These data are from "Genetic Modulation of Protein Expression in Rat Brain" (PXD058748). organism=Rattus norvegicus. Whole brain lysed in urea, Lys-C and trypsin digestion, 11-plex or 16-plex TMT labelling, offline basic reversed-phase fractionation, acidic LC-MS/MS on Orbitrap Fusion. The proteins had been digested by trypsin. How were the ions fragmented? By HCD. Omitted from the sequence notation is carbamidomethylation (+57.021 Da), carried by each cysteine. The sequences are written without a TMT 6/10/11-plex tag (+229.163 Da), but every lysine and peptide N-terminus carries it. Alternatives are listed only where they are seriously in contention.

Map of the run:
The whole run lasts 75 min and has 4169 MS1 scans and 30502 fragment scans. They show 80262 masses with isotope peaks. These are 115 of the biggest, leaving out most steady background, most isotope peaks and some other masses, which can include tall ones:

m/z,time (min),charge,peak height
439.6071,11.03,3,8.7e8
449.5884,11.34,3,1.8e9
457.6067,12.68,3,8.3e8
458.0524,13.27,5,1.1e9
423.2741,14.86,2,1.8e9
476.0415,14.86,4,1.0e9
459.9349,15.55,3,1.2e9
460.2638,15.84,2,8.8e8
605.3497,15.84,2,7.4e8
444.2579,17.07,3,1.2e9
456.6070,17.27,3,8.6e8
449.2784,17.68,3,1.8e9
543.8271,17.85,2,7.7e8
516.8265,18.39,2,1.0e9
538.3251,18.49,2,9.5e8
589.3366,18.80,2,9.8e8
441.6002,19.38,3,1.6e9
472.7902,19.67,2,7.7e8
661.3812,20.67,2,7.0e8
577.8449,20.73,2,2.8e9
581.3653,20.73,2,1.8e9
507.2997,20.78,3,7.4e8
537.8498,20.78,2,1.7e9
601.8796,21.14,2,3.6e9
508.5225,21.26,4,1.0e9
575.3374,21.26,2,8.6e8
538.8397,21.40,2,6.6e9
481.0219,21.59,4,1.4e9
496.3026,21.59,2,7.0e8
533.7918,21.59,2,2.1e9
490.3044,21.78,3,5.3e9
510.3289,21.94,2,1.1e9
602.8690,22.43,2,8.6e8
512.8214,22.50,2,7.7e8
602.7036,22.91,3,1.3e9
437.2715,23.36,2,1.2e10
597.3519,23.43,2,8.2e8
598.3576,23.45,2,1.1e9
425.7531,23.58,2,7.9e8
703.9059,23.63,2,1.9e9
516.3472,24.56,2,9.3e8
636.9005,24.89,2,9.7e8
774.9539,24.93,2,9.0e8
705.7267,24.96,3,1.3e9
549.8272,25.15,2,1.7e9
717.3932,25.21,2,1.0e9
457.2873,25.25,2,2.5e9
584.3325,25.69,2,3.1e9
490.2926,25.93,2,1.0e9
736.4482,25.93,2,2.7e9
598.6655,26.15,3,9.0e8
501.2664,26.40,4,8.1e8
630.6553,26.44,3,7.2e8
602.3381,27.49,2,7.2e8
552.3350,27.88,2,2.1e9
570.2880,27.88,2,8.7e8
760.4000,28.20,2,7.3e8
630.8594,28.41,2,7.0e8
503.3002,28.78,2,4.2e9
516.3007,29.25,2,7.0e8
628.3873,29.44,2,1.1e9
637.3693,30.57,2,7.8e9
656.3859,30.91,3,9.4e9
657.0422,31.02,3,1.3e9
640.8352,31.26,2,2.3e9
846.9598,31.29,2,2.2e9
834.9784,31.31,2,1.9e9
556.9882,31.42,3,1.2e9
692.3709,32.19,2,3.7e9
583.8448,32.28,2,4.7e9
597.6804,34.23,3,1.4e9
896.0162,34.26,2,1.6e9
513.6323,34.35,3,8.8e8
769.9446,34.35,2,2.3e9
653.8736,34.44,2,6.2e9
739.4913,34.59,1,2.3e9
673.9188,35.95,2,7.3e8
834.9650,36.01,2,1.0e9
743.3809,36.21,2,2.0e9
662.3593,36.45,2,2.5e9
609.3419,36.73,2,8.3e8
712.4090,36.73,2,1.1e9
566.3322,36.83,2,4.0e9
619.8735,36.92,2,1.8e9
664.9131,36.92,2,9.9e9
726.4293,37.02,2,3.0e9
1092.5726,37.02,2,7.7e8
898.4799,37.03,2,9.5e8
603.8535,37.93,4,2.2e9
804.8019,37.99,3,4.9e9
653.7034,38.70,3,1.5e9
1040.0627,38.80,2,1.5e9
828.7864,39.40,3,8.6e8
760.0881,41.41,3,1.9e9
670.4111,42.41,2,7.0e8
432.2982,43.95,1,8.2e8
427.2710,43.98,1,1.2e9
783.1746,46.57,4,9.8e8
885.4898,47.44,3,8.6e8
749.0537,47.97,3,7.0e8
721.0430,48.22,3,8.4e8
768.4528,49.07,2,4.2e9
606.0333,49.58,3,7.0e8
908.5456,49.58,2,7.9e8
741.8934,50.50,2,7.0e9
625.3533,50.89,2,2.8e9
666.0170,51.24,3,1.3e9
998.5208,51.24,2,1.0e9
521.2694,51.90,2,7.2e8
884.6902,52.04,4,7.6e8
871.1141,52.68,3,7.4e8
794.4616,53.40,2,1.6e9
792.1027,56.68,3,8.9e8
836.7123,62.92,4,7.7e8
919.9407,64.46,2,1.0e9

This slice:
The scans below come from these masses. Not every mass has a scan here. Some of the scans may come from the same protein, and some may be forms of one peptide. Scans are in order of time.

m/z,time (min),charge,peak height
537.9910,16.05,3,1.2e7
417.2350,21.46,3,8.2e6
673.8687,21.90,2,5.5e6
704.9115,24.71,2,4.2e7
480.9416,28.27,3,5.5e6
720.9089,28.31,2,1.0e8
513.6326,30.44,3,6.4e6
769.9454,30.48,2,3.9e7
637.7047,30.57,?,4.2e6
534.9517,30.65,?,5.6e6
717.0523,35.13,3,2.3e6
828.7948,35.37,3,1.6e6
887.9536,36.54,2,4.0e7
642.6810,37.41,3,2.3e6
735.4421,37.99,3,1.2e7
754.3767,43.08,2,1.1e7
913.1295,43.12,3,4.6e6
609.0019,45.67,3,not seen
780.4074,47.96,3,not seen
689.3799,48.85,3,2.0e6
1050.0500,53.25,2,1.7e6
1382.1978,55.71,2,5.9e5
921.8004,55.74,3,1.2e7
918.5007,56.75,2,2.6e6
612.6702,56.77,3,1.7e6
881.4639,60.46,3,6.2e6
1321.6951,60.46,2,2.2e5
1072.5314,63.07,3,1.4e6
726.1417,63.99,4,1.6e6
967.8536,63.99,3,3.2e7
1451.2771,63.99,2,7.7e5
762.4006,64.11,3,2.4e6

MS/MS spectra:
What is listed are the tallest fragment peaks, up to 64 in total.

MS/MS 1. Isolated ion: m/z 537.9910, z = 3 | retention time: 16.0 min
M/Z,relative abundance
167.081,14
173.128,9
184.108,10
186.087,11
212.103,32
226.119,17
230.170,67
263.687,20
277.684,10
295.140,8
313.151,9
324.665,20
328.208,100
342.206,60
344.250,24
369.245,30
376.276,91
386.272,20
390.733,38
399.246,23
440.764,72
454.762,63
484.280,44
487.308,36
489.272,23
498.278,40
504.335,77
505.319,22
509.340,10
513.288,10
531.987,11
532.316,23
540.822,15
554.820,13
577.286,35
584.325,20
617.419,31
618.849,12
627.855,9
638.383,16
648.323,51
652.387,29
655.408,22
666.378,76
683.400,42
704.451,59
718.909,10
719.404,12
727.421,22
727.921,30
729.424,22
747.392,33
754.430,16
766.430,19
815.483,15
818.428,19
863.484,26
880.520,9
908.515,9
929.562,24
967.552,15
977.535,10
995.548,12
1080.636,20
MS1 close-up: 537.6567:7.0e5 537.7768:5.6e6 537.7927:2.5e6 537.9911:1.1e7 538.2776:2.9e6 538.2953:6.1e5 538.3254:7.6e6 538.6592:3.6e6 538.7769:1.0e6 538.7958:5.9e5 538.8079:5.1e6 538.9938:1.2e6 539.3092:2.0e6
Interpretation: RPAEPQSLQK (99%)
Peak annotations: int. PQ (226.12) | whole tag (230.17) | b3(2+) (277.68) | int. PQS-H2O (295.14) | int. PQS (313.15) | b4(2+) (342.21) | y1 (376.28) | b1 (386.27) | b5(2+) (390.73) | b6(2+) (454.76) | y2-NH3 (487.31) | b7-H2O(2+) (489.27) | b7(2+) (498.28) | y2 (504.34) | precursor-H2O(3+) (531.99) | precursor-NH3(3+) (532.32) | b8(2+) (554.82) | y3 (617.42) | b9(2+) (618.85) | a4 (655.41) | b4-NH3 (666.38) | b4 (683.40) | y4 (704.45) | y5-NH3 (815.48) | a6 (880.52) | b6 (908.52) | y6 (929.56) | a7 (967.55) | b7-H2O (977.54) | b7 (995.55)

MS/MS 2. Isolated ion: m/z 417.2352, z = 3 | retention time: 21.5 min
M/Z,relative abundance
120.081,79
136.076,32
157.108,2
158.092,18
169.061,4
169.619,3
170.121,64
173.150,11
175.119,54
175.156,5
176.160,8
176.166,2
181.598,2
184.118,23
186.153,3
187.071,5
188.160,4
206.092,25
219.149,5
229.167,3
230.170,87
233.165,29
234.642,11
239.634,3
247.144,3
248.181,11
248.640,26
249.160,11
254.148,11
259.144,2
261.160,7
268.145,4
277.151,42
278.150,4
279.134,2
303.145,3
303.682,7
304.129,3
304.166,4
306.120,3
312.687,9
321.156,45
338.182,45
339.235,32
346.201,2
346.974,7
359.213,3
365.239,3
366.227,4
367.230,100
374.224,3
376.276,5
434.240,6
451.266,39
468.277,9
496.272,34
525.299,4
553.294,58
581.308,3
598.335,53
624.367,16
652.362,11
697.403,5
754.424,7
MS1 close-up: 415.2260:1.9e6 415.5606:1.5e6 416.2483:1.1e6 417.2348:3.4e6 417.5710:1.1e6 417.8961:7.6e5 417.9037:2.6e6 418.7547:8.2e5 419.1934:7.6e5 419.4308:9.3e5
Interpretation: HEGVFIYR (99%)
Peak annotations: imm F (120.08) | imm Y (136.08) | y1-H2O (157.11) | y1-NH3 (158.09) | int. EG-H2O (169.06) | y1 (175.12) | b1(2+) (184.12) | int. EG (187.07) | int. VF-CO (219.15) | whole tag (230.17) | int. FI-CO (233.17) | b2-H2O(2+) (239.63) | int. VF (247.14) | b2(2+) (248.64) | int. FI (261.16) | b3-H2O(2+) (268.15) | b3(2+) (277.15) | int. GVF (304.17) | y2-NH3 (321.16) | y2 (338.18) | a1 (339.24) | b1 (367.23) | y3-NH3 (434.24) | y3 (451.27) | a2 (468.28) | b2 (496.27) | a3 (525.30) | b3 (553.29) | y4-NH3 (581.31) | y4 (598.34) | a4 (624.37) | b4 (652.36) | y5 (697.40) | y6 (754.42)

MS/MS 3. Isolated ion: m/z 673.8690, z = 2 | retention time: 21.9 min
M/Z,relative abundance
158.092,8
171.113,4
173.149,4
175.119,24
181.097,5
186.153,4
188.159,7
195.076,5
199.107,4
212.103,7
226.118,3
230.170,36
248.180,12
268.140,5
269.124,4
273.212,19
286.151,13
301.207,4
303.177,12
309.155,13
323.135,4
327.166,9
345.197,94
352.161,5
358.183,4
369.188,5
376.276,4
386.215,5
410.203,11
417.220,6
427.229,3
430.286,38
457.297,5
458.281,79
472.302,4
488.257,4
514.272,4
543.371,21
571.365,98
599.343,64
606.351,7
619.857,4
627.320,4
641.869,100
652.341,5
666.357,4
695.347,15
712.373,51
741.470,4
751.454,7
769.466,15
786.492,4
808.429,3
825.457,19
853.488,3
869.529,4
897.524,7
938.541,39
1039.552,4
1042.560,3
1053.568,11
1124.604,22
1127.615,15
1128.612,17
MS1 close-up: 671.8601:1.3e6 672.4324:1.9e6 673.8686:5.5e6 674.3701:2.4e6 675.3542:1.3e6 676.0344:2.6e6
Interpretation: DIIPTQM[Oxidation]QR (99%)
Peak annotations: y1-NH3 (158.09) | int. PT-CO (171.11) | y1 (175.12) | int. PT-H2O (181.10) | int. PT (199.11) | whole tag (230.17) | y2-NH3 (286.15) | y2 (303.18) | int. PTQ-H2O (309.16) | int. PTQ (327.17) | b1 (345.20) | y3-CH4SO (386.22) | a2 (430.29) | b2 (458.28) | y4-CH4SO (514.27) | a3 (543.37) | b3 (571.37) | precursor-CH4SO(2+) (641.87) | y6-CH4SO (712.37) | a5 (741.47) | b5-H2O (751.45) | b5 (769.47) | y7-CH4SO (825.46) | a6 (869.53) | b6 (897.52) | y8-CH4SO (938.54)

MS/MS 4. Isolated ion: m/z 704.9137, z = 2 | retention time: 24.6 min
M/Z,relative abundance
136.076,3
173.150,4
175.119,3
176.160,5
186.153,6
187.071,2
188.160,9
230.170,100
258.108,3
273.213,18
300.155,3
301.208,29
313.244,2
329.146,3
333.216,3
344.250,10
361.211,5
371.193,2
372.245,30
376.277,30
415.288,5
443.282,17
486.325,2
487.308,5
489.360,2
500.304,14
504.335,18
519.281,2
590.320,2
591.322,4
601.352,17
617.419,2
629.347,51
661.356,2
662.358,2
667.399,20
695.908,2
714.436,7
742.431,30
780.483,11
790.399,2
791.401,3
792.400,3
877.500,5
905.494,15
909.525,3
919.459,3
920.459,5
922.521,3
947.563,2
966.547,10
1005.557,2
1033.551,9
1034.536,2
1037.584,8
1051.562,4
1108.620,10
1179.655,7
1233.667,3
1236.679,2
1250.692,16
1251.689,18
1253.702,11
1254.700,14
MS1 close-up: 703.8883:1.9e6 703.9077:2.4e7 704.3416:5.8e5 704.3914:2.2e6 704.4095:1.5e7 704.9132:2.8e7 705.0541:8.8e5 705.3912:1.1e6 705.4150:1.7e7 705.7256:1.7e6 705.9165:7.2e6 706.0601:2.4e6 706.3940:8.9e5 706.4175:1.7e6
Interpretation: AAAGELYQK (99%)
Peak annotations: imm Y (136.08) | int. GE (187.07) | whole tag (230.17) | int. AGE (258.11) | a1 (273.21) | int. GEL (300.16) | b1 (301.21) | int. AAGE (329.15) | a2 (344.25) | int. AGEL (371.19) | b2 (372.25) | y1 (376.28) | a3 (415.29) | b3 (443.28) | y2-H2O (486.33) | y2-NH3 (487.31) | b4 (500.30) | y2 (504.34) | a5 (601.35) | b5 (629.35) | y3 (667.40) | precursor-H2O(2+) (695.91) | a6 (714.44) | b6 (742.43) | y4 (780.48) | a7 (877.50) | b7 (905.49) | y5 (909.53) | y6 (966.55) | a8 (1005.56) | b8 (1033.55) | y7 (1037.58) | y8 (1108.62)

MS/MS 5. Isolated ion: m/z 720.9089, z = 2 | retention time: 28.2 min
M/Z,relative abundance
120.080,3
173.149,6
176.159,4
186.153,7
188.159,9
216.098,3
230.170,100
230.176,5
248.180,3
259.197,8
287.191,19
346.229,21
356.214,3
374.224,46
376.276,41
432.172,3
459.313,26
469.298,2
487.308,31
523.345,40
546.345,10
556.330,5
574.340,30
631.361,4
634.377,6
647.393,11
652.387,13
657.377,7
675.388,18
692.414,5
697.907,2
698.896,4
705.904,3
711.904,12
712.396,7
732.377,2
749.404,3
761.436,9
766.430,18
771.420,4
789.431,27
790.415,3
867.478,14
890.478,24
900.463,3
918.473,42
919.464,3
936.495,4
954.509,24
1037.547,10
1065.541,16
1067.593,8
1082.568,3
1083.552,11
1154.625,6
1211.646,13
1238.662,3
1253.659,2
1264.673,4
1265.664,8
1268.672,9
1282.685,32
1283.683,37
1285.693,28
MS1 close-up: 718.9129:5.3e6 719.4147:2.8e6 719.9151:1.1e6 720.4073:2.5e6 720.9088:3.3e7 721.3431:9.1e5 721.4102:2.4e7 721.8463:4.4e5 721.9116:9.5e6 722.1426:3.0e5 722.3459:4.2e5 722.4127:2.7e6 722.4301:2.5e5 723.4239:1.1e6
Interpretation: GSLSTNEFK (99%)
Peak annotations: imm F (120.08) | int. TN (216.10) | whole tag (230.17) | a1 (259.20) | b1 (287.19) | a2 (346.23) | b2-H2O (356.21) | b2 (374.22) | y1 (376.28) | int. STNE (432.17) | a3 (459.31) | b3-H2O (469.30) | b3 (487.31) | y2 (523.35) | a4 (546.35) | b4-H2O (556.33) | b4 (574.34) | y3-H2O (634.38) | a5 (647.39) | y3 (652.39) | b5-H2O (657.38) | b5 (675.39) | precursor-H2O(2+) (711.90) | precursor-NH3(2+) (712.40) | y4-NH3 (749.40) | a6 (761.44) | y4 (766.43) | b6-H2O (771.42) | b6 (789.43) | y5 (867.48) | a7 (890.48) | b7-H2O (900.46) | b7 (918.47) | y6-H2O (936.50) | y6 (954.51) | a8 (1037.55) | b8 (1065.54) | y7 (1067.59) | y8 (1154.63)

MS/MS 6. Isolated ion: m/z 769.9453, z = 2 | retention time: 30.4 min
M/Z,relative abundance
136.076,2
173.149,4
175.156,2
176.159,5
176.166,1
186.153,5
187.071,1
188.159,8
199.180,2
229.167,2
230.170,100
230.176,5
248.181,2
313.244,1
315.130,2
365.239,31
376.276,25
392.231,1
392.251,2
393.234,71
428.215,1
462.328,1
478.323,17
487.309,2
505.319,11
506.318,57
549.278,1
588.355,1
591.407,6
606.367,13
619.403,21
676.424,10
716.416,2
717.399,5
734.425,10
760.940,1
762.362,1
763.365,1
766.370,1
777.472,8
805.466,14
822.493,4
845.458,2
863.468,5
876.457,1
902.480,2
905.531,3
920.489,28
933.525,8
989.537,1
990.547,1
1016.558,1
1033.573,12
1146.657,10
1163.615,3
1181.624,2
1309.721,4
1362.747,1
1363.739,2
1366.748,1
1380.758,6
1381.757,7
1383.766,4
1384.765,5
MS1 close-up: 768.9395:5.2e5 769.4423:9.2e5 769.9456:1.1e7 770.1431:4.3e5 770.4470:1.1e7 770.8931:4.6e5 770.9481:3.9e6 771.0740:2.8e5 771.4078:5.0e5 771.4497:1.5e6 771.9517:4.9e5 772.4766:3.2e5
Interpretation: YLIGEQTEK (99%)
Peak annotations: imm Y (136.08) | int. GE (187.07) | whole tag (230.17) | int. GEQ (315.13) | a1 (365.24) | y1 (376.28) | b1 (393.23) | int. IGEQ (428.22) | a2 (478.32) | y2-H2O (487.31) | y2 (505.32) | b2 (506.32) | y3-H2O (588.36) | a3 (591.41) | y3 (606.37) | b3 (619.40) | b4 (676.42) | y4-H2O (716.42) | y4-NH3 (717.40) | y4 (734.43) | precursor-H2O(2+) (760.94) | a5 (777.47) | b5 (805.47) | y5-H2O (845.46) | y5 (863.47) | y6-H2O (902.48) | a6 (905.53) | y6 (920.49) | b6 (933.53) | b7-H2O (1016.56) | y7 (1033.57) | y8 (1146.66) | b8 (1163.62)

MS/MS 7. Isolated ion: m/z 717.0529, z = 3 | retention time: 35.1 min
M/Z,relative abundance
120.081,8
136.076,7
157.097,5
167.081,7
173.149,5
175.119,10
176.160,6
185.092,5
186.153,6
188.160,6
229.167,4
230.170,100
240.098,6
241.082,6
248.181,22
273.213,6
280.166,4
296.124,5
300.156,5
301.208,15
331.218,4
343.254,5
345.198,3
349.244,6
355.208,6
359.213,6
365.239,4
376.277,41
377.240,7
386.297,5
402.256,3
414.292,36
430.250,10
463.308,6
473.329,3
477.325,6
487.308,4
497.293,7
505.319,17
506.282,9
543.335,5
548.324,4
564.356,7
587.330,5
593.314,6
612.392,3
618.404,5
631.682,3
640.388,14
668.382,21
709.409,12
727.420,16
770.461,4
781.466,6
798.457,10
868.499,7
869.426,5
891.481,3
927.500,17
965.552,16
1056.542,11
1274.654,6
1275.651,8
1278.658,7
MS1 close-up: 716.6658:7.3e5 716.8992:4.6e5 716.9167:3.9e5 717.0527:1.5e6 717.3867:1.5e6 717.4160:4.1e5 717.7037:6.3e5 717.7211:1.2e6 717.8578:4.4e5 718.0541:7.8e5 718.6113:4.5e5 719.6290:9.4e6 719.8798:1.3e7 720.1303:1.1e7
Interpretation: ALPESAEEQPSLYEK (99%)
Peak annotations: imm Y (136.08) | int. PS-CO (157.10) | int. PS-H2O (167.08) | int. PS (185.09) | whole tag (230.17) | a1 (273.21) | b1 (301.21) | y1 (376.28) | a2 (386.30) | b2 (414.29) | y2-H2O (487.31) | y2 (505.32) | a4 (612.39) | b4 (640.39) | y3 (668.38) | b5-H2O (709.41) | b5 (727.42) | a6 (770.46) | y4 (781.47) | b6 (798.46) | y5 (868.50) | b7 (927.50) | y6 (965.55) | b8 (1056.54)

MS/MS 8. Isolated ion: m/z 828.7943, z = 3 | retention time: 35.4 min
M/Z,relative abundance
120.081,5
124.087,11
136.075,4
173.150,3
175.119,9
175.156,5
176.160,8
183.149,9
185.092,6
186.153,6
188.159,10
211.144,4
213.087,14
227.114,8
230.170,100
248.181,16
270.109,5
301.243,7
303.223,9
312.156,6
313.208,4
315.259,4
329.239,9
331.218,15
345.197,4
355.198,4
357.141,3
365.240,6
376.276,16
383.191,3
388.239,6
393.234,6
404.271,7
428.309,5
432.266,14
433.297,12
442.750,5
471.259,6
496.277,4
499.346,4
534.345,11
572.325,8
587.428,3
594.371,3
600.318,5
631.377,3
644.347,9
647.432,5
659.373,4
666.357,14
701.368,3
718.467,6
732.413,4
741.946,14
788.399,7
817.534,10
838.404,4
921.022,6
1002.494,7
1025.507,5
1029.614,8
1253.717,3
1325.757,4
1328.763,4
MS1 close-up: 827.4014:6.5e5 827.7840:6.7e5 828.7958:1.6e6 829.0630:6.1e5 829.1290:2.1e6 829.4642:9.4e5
Interpretation: TTPDGSVDSRPLPDVALTGK (99%)
Peak annotations: whole tag (230.17) | int. PDG (270.11) | a1 (303.22) | int. PDV (312.16) | b1 (331.22) | int. PDGS (357.14) | y1 (376.28) | int. PDVA (383.19) | a2 (404.27) | b2 (432.27) | y2 (433.30) | int. PDVAL (496.28) | y3 (534.35) | b4 (644.35) | y4 (647.43) | b5 (701.37) | y5 (718.47) | y12(2+) (741.95) | b6 (788.40) | y6 (817.53) | y16(2+) (921.02) | b8 (1002.49) | y8 (1029.61)

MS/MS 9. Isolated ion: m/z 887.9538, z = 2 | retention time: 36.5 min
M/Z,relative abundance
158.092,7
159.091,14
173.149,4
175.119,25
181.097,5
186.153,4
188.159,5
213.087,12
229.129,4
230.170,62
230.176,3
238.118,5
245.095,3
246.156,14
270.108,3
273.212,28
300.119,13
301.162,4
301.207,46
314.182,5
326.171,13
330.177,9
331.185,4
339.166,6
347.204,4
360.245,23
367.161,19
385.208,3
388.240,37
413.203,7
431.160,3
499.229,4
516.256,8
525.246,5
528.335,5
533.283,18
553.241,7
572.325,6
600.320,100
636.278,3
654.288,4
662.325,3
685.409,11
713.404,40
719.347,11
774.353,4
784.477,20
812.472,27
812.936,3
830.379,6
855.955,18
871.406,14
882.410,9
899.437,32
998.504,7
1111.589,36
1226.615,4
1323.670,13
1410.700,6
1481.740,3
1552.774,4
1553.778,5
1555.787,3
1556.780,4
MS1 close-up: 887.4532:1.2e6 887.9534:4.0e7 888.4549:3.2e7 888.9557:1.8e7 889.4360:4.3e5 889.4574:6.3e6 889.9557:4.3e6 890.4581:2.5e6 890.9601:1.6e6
Interpretation: ASPDLVPM[Oxidation]GEWTAR (99%)
Peak annotations: y1-NH3 (158.09) | imm W (159.09) | y1 (175.12) | int. PD (213.09) | y2-NH3 (229.13) | whole tag (230.17) | int. PM[Oxidation] (245.10) | y2 (246.16) | a1 (273.21) | int. SPD (300.12) | b1 (301.21) | int. PDL (326.17) | y3-NH3 (330.18) | y3 (347.20) | a2 (360.25) | b2 (388.24) | int. SPDL (413.20) | int. PM[Oxidation]GE (431.16) | y4-NH3 (516.26) | y4 (533.28) | a4 (572.33) | b4 (600.32) | y5 (662.33) | a5 (685.41) | b5 (713.40) | y6 (719.35) | a6 (784.48) | b6 (812.47) | precursor-CH4SO(2+) (855.96) | y8-CH4SO (899.44) | y9-CH4SO (998.50) | y10-CH4SO (1111.59) | y11-CH4SO (1226.62) | y12-CH4SO (1323.67) | b11-H2O (1410.70)

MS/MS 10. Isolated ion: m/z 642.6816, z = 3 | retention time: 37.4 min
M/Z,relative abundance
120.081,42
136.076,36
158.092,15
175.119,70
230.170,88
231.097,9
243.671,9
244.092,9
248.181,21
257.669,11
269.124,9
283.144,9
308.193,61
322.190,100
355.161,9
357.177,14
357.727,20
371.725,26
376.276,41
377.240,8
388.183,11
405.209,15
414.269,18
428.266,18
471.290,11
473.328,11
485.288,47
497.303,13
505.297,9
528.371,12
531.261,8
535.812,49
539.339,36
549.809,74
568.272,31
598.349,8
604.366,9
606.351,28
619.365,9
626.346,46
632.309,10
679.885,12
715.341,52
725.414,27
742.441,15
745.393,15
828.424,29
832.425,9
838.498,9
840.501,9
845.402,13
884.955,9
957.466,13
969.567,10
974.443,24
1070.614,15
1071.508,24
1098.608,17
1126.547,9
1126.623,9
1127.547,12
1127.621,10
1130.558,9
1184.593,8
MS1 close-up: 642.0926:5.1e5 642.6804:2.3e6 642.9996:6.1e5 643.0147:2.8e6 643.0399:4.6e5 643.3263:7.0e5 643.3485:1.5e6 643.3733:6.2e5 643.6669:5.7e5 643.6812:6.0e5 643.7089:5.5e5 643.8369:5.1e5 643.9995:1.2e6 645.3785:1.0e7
Interpretation: RQEVINELFYTER (99%)
Peak annotations: imm F (120.08) | imm Y (136.08) | y1-NH3 (158.09) | y1 (175.12) | whole tag (230.17) | int. TE (231.10) | int. NE (244.09) | b2(2+) (257.67) | b3(2+) (322.19) | int. QEV (357.18) | b4(2+) (371.73) | y3-NH3 (388.18) | y3 (405.21) | b5(2+) (428.27) | b6(2+) (485.29) | b2-NH3 (497.30) | b7(2+) (549.81) | y4 (568.27) | b8(2+) (606.35) | b3-NH3 (626.35) | b9(2+) (679.89) | y5 (715.34) | b4-NH3 (725.41) | b4 (742.44) | y6 (828.42) | b5-NH3 (838.50) | y7 (957.47) | b6 (969.57) | a7 (1070.61) | y8 (1071.51) | b7 (1098.61) | y9 (1184.59)

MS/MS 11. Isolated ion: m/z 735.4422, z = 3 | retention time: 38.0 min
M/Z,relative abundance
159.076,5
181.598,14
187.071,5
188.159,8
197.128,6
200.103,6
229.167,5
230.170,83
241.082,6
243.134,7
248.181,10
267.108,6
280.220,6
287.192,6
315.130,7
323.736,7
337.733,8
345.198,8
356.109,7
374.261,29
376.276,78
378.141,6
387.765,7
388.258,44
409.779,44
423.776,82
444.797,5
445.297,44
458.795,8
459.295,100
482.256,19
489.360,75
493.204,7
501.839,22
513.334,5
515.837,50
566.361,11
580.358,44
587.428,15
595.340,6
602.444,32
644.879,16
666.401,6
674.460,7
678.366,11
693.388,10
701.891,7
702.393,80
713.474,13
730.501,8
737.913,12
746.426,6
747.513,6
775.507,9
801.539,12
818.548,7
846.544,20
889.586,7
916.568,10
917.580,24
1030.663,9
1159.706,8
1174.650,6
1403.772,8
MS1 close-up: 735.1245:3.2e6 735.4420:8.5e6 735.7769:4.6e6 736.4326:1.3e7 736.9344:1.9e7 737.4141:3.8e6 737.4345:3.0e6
Interpretation: KSTAALEEDAQILK (99%)
Peak annotations: int. DA-CO (159.08) | int. DA (187.07) | int. AQ (200.10) | whole tag (230.17) | int. LE (243.13) | int. DAQ (315.13) | b2(2+) (337.73) | y1 (376.28) | b3(2+) (388.26) | b4(2+) (423.78) | b5(2+) (459.30) | y2 (489.36) | b6(2+) (515.84) | b7(2+) (580.36) | b1 (587.43) | y3 (602.44) | b8(2+) (644.88) | b2 (674.46) | b9-H2O(2+) (693.39) | b9(2+) (702.39) | y4-NH3 (713.47) | y4 (730.50) | b10(2+) (737.91) | a3 (747.51) | b3 (775.51) | y5 (801.54) | a4 (818.55) | b4 (846.54) | a5 (889.59) | y6 (916.57) | b5 (917.58) | b6 (1030.66) | b7 (1159.71) | y8 (1174.65) | b9 (1403.77)

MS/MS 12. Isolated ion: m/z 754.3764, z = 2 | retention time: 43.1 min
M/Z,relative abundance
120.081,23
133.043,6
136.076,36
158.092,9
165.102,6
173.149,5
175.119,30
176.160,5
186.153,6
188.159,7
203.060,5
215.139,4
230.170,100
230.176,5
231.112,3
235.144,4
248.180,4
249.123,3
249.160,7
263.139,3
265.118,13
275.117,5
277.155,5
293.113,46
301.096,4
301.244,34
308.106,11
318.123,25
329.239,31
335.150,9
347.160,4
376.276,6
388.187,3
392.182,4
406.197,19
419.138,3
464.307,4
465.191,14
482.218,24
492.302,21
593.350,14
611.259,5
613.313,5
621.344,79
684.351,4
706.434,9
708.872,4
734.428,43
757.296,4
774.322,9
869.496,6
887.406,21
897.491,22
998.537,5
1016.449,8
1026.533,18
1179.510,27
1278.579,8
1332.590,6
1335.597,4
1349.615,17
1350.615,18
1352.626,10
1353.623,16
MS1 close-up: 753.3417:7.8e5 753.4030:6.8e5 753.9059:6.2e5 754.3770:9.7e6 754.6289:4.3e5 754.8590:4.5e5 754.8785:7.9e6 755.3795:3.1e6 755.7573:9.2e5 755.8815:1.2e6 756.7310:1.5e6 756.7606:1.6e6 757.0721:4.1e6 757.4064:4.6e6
Interpretation: VYEIYEFCR (99%)
Peak annotations: imm F (120.08) | imm C(cam) (133.04) | imm Y (136.08) | y1-NH3 (158.09) | y1 (175.12) | whole tag (230.17) | int. IY-CO (249.16) | int. YE-CO (265.12) | int. IY (277.16) | int. YE (293.11) | a1 (301.24) | int. FC (308.11) | y2-NH3 (318.12) | b1 (329.24) | y2 (335.15) | int. YEI-H2O (388.19) | int. YEI (406.20) | a2 (464.31) | y3-NH3 (465.19) | y3 (482.22) | b2 (492.30) | a3 (593.35) | y4 (611.26) | b3 (621.34) | a4 (706.43) | b4 (734.43) | y5-NH3 (757.30) | y5 (774.32) | a5 (869.50) | y6 (887.41) | b5 (897.49) | a6 (998.54) | y7 (1016.45) | b6 (1026.53) | y8 (1179.51)

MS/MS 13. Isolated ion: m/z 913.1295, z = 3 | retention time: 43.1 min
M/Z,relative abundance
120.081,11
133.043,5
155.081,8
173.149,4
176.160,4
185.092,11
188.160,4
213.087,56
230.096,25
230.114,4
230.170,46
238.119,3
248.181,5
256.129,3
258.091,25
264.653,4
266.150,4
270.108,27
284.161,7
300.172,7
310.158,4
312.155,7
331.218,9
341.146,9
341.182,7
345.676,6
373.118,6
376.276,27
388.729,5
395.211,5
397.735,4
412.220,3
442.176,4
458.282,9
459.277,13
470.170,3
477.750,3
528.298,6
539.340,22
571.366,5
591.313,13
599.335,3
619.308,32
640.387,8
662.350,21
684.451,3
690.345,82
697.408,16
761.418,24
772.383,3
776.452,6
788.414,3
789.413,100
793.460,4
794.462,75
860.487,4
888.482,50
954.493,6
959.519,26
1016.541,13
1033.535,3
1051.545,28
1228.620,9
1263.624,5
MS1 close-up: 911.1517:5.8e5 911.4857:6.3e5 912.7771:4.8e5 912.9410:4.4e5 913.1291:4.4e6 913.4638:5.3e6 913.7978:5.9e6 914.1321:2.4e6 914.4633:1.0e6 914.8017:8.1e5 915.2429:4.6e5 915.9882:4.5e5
Interpretation: TQCAVVAGPDVFPDPCPGTYK (99%)
Peak annotations: imm F (120.08) | imm C(cam) (133.04) | int. GP (155.08) | int. PD-CO (185.09) | int. PD (213.09) | int. PC-CO (230.10) | whole tag (230.17) | int. PGT-H2O (238.12) | int. PGT (256.13) | int. PC (258.09) | int. GPD (270.11) | int. PDV (312.16) | b1 (331.22) | int. AGPD (341.15) | int. DPC (373.12) | y1 (376.28) | y5-H2O(2+) (388.73) | y5(2+) (397.74) | b2 (459.28) | int. PDPC (470.17) | y6(2+) (477.75) | y2 (539.34) | a3 (591.31) | b3 (619.31) | y3 (640.39) | a4 (662.35) | b4 (690.35) | y4 (697.41) | a5 (761.42) | b5-NH3 (772.38) | y5-H2O (776.45) | b5 (789.41) | y5 (794.46) | a6 (860.49) | b6 (888.48) | y6 (954.49) | b7 (959.52) | b8 (1016.54) | y7-H2O (1033.54) | y7 (1051.55) | b10 (1228.62) | y9 (1263.62)

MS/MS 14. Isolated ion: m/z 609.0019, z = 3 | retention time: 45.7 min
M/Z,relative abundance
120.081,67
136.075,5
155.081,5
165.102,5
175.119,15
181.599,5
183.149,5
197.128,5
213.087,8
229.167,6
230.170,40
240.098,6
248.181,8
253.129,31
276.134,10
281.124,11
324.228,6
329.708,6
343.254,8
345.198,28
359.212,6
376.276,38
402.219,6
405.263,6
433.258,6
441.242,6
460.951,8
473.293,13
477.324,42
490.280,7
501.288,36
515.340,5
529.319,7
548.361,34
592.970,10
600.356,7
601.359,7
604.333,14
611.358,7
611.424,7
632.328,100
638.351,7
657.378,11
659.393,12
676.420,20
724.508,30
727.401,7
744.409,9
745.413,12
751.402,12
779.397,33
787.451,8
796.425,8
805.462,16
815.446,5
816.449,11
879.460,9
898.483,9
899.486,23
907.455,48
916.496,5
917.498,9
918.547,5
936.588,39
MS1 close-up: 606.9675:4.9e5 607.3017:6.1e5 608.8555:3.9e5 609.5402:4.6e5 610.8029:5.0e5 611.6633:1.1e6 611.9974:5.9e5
Interpretation: DGVMFQIEQATK (99%)
Peak annotations: imm F (120.08) | whole tag (230.17) | int. FQ (276.13) | y4-H2O(2+) (329.71) | b1 (345.20) | y1 (376.28) | b2 (402.22) | a3 (473.29) | y2 (477.32) | b3 (501.29) | y3 (548.36) | a4 (604.33) | b4 (632.33) | y4-NH3 (659.39) | y4 (676.42) | a5 (751.40) | b5 (779.40) | y5-H2O (787.45) | y5 (805.46) | a6 (879.46) | b6 (907.46) | y6 (918.55)

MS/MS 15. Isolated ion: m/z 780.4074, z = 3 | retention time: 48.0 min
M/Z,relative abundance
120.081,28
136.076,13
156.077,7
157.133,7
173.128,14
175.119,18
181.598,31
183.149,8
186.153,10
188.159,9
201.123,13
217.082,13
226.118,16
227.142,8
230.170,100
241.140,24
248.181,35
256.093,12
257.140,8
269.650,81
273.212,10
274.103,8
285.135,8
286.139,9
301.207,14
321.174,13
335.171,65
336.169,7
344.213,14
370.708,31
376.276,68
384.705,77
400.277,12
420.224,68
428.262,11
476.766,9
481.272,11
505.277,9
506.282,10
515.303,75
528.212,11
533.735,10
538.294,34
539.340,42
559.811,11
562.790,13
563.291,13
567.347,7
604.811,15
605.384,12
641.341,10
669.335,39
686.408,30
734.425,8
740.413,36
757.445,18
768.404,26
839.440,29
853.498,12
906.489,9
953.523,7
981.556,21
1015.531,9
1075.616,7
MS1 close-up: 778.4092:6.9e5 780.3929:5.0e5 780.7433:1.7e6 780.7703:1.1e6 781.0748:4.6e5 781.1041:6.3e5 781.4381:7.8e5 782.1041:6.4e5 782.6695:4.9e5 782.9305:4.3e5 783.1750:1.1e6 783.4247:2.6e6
Interpretation: NHGMVALGDTVEEAFYK (99%)
Peak annotations: imm F (120.08) | imm Y (136.08) | int. TV-CO (173.13) | int. TV (201.12) | int. DT (217.08) | whole tag (230.17) | b2(2+) (241.14) | int. GDT-H2O (256.09) | b3(2+) (269.65) | int. GDT (274.10) | int. LGD (286.14) | b4(2+) (335.17) | b1 (344.21) | y1 (376.28) | b5(2+) (384.71) | b6(2+) (420.22) | b7(2+) (476.77) | b2 (481.27) | b8(2+) (505.28) | b3 (538.29) | y2 (539.34) | b9(2+) (562.79) | b9(2+)+i (563.29) | a4 (641.34) | b4 (669.34) | y3 (686.41) | y4-NH3 (740.41) | y4 (757.45) | b5 (768.40) | b6 (839.44) | y6 (1015.53)

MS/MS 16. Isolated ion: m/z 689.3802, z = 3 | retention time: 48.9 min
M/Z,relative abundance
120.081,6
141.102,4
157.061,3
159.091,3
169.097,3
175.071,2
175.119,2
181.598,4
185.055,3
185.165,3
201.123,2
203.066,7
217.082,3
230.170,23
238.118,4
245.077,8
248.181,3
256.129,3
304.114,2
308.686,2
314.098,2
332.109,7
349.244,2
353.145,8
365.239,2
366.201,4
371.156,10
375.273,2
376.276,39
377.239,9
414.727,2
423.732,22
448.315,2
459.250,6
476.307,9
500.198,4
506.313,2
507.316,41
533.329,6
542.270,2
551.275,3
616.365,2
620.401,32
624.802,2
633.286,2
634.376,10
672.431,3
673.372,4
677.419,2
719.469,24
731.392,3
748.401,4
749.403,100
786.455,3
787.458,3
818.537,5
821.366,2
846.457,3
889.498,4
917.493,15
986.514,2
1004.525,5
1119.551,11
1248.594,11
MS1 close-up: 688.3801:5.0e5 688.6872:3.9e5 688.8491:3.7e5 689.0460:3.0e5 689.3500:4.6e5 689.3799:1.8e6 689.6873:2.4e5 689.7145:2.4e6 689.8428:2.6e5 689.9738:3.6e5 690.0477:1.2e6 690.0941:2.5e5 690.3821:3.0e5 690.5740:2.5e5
Interpretation: FVGTDPASDEVVLMK (99%)
Peak annotations: imm F (120.08) | int. PA-CO (141.10) | int. PA (169.10) | int. SD-CO (175.07) | int. SD-H2O (185.06) | int. SD (203.07) | int. TD (217.08) | whole tag (230.17) | int. PAS-H2O (238.12) | int. DE (245.08) | int. PAS (256.13) | int. SDE-H2O (314.10) | int. SDE (332.11) | a1 (349.24) | int. GTDP (371.16) | y1 (376.28) | b1 (377.24) | a2 (448.32) | b2 (476.31) | int. PASDE (500.20) | y2 (507.32) | b3 (533.33) | b4-H2O (616.37) | y3 (620.40) | b4 (634.38) | y4 (719.47) | b5-H2O (731.39) | b5 (749.40) | y5 (818.54) | b6 (846.46) | a7 (889.50) | b7 (917.49) | b8-H2O (986.51) | b8 (1004.53) | b9 (1119.55) | b10 (1248.59)

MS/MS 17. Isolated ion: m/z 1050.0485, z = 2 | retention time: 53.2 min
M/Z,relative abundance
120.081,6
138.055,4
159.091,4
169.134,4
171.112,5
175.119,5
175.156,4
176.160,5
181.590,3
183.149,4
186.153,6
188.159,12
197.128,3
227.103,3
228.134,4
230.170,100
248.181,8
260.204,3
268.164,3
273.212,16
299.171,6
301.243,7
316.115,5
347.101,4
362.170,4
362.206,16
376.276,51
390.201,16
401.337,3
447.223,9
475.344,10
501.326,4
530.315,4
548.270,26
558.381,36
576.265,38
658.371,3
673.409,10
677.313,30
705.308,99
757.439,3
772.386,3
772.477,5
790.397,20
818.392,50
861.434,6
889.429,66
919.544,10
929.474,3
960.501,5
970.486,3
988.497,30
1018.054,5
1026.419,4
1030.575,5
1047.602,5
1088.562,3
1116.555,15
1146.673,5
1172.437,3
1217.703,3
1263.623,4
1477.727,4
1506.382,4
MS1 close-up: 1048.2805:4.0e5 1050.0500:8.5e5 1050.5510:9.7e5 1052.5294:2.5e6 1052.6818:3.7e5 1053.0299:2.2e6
Interpretation: CGEEIAVQFVDM[Oxidation]VK (99%)
Peak annotations: imm F (120.08) | int. AV (171.11) | int. VQ (228.13) | whole tag (230.17) | int. AVQ (299.17) | int. GEE (316.12) | int. FVD (362.17) | a1 (362.21) | y1 (376.28) | b1 (390.20) | b2 (447.22) | y2 (475.34) | a3 (548.27) | y3-CH4SO (558.38) | b3 (576.27) | y4-CH4SO (673.41) | a4 (677.31) | b4 (705.31) | y5-CH4SO (772.48) | a5 (790.40) | b5 (818.39) | a6 (861.43) | b6 (889.43) | y6-CH4SO (919.54) | a7 (960.50) | b7-H2O (970.49) | b7 (988.50) | precursor-CH4SO(2+) (1018.05) | y7-CH4SO (1047.60) | a8 (1088.56) | b8 (1116.56) | y8-CH4SO (1146.67) | y9-CH4SO (1217.70) | b9 (1263.62) | b11 (1477.73)

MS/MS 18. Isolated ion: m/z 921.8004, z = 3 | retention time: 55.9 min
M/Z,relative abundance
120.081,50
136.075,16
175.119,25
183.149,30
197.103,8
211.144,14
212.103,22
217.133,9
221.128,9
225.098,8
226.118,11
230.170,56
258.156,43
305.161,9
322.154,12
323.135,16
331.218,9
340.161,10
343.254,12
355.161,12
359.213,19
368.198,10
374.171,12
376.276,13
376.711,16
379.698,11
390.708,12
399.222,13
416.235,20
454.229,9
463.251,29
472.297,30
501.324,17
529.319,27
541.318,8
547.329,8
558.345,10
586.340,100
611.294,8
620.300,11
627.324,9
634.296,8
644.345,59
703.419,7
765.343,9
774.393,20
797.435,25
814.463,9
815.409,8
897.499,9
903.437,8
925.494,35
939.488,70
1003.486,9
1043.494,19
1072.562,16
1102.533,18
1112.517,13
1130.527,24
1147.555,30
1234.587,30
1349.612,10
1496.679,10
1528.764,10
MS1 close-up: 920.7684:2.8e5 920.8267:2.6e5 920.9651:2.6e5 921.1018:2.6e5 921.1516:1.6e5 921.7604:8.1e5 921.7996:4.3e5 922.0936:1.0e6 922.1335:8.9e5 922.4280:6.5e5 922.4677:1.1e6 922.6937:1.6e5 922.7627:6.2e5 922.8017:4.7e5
Interpretation: IENPNQFVPLYTDPQEVLDM[Oxidation]R (90%)
Peak annotations: imm F (120.08) | imm Y (136.08) | y1 (175.12) | whole tag (230.17) | y2-CH4SO (258.16) | y2 (322.15) | int. PNQ (340.16) | b1 (343.25) | int. PQE (355.16) | int. PQEV (454.23) | b2 (472.30) | a3 (558.35) | b3 (586.34) | b5 (797.44) | a6 (897.50) | b6 (925.49) | y8-CH4SO (939.49) | y8 (1003.49) | b7 (1072.56) | y13-CH4SO (1528.76)

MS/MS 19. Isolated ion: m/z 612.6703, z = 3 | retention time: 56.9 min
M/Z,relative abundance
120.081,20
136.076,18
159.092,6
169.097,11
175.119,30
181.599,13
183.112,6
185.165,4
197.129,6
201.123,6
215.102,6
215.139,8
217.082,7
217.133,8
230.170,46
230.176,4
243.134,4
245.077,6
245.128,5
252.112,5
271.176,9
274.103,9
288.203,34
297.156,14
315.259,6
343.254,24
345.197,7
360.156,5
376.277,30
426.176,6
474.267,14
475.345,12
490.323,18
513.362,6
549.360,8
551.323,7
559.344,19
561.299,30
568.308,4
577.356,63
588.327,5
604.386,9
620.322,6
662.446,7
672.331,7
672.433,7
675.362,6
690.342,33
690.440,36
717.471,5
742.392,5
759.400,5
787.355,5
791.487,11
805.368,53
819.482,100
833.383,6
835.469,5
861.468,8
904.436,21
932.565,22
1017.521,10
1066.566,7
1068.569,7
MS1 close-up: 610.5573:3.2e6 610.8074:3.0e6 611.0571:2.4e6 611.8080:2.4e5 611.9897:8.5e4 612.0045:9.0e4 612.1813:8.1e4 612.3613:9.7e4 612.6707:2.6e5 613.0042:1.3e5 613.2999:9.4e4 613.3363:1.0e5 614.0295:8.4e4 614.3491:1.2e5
Interpretation: LFSIELVDESGEIR (99%)
Peak annotations: imm F (120.08) | y1 (175.12) | int. SI-H2O (183.11) | int. SI (201.12) | int. VD (215.10) | int. IE-CO (215.14) | int. ES (217.08) | whole tag (230.17) | int. IE (243.13) | int. DE (245.08) | y2-NH3 (271.18) | int. ESG (274.10) | y2 (288.20) | a1 (315.26) | b1 (343.25) | y4 (474.27) | b2 (490.32) | a3 (549.36) | b3-H2O (559.34) | y5 (561.30) | b3 (577.36) | a4 (662.45) | y6-H2O (672.33) | b4-H2O (672.43) | y6 (690.34) | b4 (690.44) | y7-H2O (787.36) | a5 (791.49) | y7 (805.37) | b5 (819.48) | y8 (904.44) | b6 (932.57) | y9 (1017.52)

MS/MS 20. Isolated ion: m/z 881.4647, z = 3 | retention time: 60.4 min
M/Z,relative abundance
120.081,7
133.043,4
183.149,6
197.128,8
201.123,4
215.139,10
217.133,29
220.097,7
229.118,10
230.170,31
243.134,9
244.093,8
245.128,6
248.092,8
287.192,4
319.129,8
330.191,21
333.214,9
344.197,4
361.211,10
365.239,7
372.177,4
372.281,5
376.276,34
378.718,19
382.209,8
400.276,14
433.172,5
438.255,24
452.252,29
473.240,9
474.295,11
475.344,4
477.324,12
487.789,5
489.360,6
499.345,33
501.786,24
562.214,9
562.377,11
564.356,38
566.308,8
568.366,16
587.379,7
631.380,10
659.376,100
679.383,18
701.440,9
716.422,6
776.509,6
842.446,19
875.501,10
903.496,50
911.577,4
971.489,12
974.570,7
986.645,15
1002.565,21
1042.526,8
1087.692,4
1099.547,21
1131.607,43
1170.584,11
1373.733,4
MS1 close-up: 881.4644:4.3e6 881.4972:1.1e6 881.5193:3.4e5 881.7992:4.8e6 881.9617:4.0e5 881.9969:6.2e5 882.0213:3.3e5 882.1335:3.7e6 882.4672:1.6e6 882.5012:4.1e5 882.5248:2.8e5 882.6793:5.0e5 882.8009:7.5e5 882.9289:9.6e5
Interpretation: GIVCPFVEIEVAGAEYDSTK (99%)
Peak annotations: imm F (120.08) | imm C(cam) (133.04) | int. VE-CO (201.12) | int. EI-CO (215.14) | int. PF-CO (217.13) | int. VE (229.12) | whole tag (230.17) | int. EI (243.13) | int. PF (245.13) | b1 (287.19) | int. PFV (344.20) | int. EIE (372.18) | a2 (372.28) | y1 (376.28) | b2 (400.28) | int. PFVE (473.24) | y2 (477.32) | b3 (499.35) | y3 (564.36) | a4 (631.38) | b4 (659.38) | y4 (679.38) | y5 (842.45) | a6 (875.50) | b6 (903.50) | y6 (971.49) | a7 (974.57) | b7 (1002.57) | y7 (1042.53) | y8 (1099.55) | b8 (1131.61) | y9 (1170.58) | b10 (1373.73)

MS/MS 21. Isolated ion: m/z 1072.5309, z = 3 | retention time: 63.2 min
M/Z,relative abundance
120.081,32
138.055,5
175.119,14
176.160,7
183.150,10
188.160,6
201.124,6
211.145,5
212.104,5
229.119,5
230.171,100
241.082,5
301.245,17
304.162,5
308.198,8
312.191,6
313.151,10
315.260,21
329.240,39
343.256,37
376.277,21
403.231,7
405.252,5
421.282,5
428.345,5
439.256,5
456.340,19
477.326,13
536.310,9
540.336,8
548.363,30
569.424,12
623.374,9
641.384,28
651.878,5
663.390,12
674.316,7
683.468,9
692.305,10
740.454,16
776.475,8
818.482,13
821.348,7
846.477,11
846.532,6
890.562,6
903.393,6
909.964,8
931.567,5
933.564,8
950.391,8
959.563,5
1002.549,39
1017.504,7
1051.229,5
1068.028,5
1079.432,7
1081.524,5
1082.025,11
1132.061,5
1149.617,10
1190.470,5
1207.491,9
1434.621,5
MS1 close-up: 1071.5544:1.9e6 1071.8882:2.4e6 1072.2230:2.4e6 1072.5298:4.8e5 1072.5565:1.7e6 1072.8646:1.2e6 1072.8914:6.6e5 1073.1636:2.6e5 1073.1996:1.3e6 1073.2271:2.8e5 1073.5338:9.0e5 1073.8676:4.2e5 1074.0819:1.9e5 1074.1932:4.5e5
Interpretation: VPNTVFDFPPPLLDQVQEEECEVER (99%)
Peak annotations: imm F (120.08) | y1 (175.12) | whole tag (230.17) | a1 (301.25) | y2 (304.16) | int. PPL (308.20) | int. PNT (313.15) | b1 (329.24) | y3 (403.23) | int. PPPL (405.25) | int. PPLL (421.28) | int. PLLD (439.26) | int. PPLLD (536.31) | b3 (540.34) | b4-H2O (623.37) | b4 (641.38) | int. PNTVFD (674.32) | y5 (692.31) | b5 (740.45) | y6 (821.35) | y7 (950.39) | b7 (1002.55) | y8 (1079.43) | b8 (1149.62) | y9-NH3 (1190.47) | y9 (1207.49) | y11 (1434.62)

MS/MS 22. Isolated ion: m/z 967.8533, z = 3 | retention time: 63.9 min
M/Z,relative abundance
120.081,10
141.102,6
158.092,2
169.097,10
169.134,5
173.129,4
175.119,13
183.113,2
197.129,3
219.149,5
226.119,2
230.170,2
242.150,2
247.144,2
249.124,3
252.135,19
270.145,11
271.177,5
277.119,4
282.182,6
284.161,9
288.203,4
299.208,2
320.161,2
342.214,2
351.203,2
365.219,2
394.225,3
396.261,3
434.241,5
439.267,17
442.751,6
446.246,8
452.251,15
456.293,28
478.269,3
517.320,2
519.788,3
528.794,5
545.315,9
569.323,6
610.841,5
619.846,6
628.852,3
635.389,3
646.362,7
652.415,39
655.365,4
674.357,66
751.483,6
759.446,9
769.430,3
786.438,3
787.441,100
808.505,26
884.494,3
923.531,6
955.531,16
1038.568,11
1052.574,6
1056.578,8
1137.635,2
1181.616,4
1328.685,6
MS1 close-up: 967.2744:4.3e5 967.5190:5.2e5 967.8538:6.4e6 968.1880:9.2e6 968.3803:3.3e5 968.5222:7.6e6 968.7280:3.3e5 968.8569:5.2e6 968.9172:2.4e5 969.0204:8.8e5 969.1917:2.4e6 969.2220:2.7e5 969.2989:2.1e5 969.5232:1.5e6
Interpretation: SEVEIPATVTAFVFEEDGVPVPALR (99%)
Peak annotations: imm F (120.08) | int. PA-CO (141.10) | y1-NH3 (158.09) | int. PA (169.10) | int. VP-CO (169.13) | y1 (175.12) | int. VP (197.13) | int. FV-CO (219.15) | whole tag (230.17) | int. FV (247.14) | int. FE-CO (249.12) | int. PAT-H2O (252.14) | int. PAT (270.15) | y2-NH3 (271.18) | int. FE (277.12) | int. IPA (282.18) | y2 (288.20) | int. TAF (320.16) | y3-NH3 (342.21) | int. PVPA (365.22) | y4-NH3 (439.27) | b2 (446.25) | y4 (456.29) | a3 (517.32) | b3 (545.32) | y6-NH3 (635.39) | a4 (646.36) | y6 (652.42) | b4 (674.36) | y7 (751.48) | a5 (759.45) | b5-H2O (769.43) | b5 (787.44) | y8 (808.51) | b6 (884.49) | y9 (923.53) | b7 (955.53) | b8-H2O (1038.57) | y10 (1052.57) | b8 (1056.58) | b9-H2O (1137.64) | y11 (1181.62) | y12 (1328.69)

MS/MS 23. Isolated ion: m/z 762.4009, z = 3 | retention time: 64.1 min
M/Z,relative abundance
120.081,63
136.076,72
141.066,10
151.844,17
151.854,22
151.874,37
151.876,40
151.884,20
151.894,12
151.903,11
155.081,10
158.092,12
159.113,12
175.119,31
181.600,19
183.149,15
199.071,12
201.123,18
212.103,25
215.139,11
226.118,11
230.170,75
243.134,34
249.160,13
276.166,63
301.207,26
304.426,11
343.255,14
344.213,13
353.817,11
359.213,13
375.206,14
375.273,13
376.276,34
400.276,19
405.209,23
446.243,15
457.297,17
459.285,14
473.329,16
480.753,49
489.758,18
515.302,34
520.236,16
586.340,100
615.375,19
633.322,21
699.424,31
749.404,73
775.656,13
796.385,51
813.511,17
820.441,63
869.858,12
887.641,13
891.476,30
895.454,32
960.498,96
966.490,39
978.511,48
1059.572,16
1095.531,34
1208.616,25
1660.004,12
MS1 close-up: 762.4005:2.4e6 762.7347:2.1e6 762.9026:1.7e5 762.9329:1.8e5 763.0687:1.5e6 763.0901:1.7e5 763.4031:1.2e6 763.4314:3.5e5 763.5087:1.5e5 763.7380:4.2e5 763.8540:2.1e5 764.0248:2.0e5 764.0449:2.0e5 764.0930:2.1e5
Interpretation: NIEYAASVLEAVYIDETR (99%)
Peak annotations: imm Y (136.08) | y1-NH3 (158.09) | y1 (175.12) | int. IE-CO (215.14) | whole tag (230.17) | int. IE (243.13) | y2 (276.17) | b1 (344.21) | y3 (405.21) | b2 (457.30) | y4 (520.24) | b3 (586.34) | y5 (633.32) | b4 (749.40) | y6 (796.39) | b5 (820.44) | b6 (891.48) | y7 (895.45) | b7-H2O (960.50) | y8 (966.49) | b7 (978.51) | b8-H2O (1059.57) | y9 (1095.53) | y10 (1208.62)

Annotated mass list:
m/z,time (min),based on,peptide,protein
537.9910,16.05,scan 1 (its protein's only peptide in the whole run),RPAEPQSLQK,Mctp1 (rests on one peptide)
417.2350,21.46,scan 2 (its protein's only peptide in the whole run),HEGVFIYR,a variant or close relative of Fbl (rests on one peptide)
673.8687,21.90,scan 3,DIIPTQM[Oxidation]QR,Arhgef12
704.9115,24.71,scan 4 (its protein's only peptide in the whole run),AAAGELYQK,Apoc2 (rests on one peptide)
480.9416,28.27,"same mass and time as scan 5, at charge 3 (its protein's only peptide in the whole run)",GSLSTNEFK,S100a13 (rests on one peptide)
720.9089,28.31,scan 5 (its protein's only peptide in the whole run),GSLSTNEFK,S100a13 (rests on one peptide)
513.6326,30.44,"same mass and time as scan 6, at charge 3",YLIGEQTEK,Pde1a
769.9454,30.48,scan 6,YLIGEQTEK,Pde1a
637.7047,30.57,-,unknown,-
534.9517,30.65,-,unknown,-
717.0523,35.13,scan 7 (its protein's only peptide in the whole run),ALPESAEEQPSLYEK,Tmem35a (rests on one peptide)
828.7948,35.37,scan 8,TTPDGSVDSRPLPDVALTGK,Pcdh7
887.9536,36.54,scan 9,ASPDLVPM[Oxidation]GEWTAR,Ap2a1
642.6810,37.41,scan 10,RQEVINELFYTER,Arhgef12
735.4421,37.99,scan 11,KSTAALEEDAQILK,Arhgef7 (or a close relative)
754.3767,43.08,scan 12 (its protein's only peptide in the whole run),VYEIYEFCR,Ube3a (rests on one peptide)
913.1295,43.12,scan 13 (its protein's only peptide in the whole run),TQCAVVAGPDVFPDPCPGTYK,Adgrl3 (rests on one peptide)
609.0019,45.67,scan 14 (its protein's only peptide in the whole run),DGVMFQIEQATK,Epdr1 (rests on one peptide)
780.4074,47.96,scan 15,NHGMVALGDTVEEAFYK,Add2
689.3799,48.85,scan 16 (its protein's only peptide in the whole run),FVGTDPASDEVVLMK,Gbf1 (rests on one peptide)
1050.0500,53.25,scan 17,CGEEIAVQFVDM[Oxidation]VK,Phgdh
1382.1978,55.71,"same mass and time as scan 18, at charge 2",IENPNQFVPLYTDPQEVLDM[Oxidation]R,Add2
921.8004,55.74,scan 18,IENPNQFVPLYTDPQEVLDM[Oxidation]R,Add2
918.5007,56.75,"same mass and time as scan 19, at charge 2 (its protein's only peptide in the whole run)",LFSIELVDESGEIR,Rpa1 (rests on one peptide)
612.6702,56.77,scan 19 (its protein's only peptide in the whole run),LFSIELVDESGEIR,Rpa1 (rests on one peptide)
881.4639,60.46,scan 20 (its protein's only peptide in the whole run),GIVCPFVEIEVAGAEYDSTK,Plcg1 (rests on one peptide)
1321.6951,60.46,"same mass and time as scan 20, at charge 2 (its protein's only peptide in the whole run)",GIVCPFVEIEVAGAEYDSTK,Plcg1 (rests on one peptide)
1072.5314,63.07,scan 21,VPNTVFDFPPPLLDQVQEEECEVER,Arhgef12
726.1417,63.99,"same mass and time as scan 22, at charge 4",SEVEIPATVTAFVFEEDGVPVPALR,Add2
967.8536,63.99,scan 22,SEVEIPATVTAFVFEEDGVPVPALR,Add2
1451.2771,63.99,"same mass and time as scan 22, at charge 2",SEVEIPATVTAFVFEEDGVPVPALR,Add2
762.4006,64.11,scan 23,NIEYAASVLEAVYIDETR,Pde1a

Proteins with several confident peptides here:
- Scans 3, 10 and 21: 3 peptides of Rho guanine nucleotide exchange factor 12 (Arhgef12, Q5BMA6). These scans cover residues 706-730, 788-800 and 928-936 of its 1546 residues.
- Scans 6 and 23: 2 peptides of Phosphodiesterase (Pde1a, A0A8I5Y792). These scans cover residues 41-49 and 78-95 of its 565 residues.
- Scans 15, 18 and 22: 3 peptides of Beta-adducin (Add2, Q05764). These scans cover residues 289-305, 396-420 and 479-499 of its 725 residues.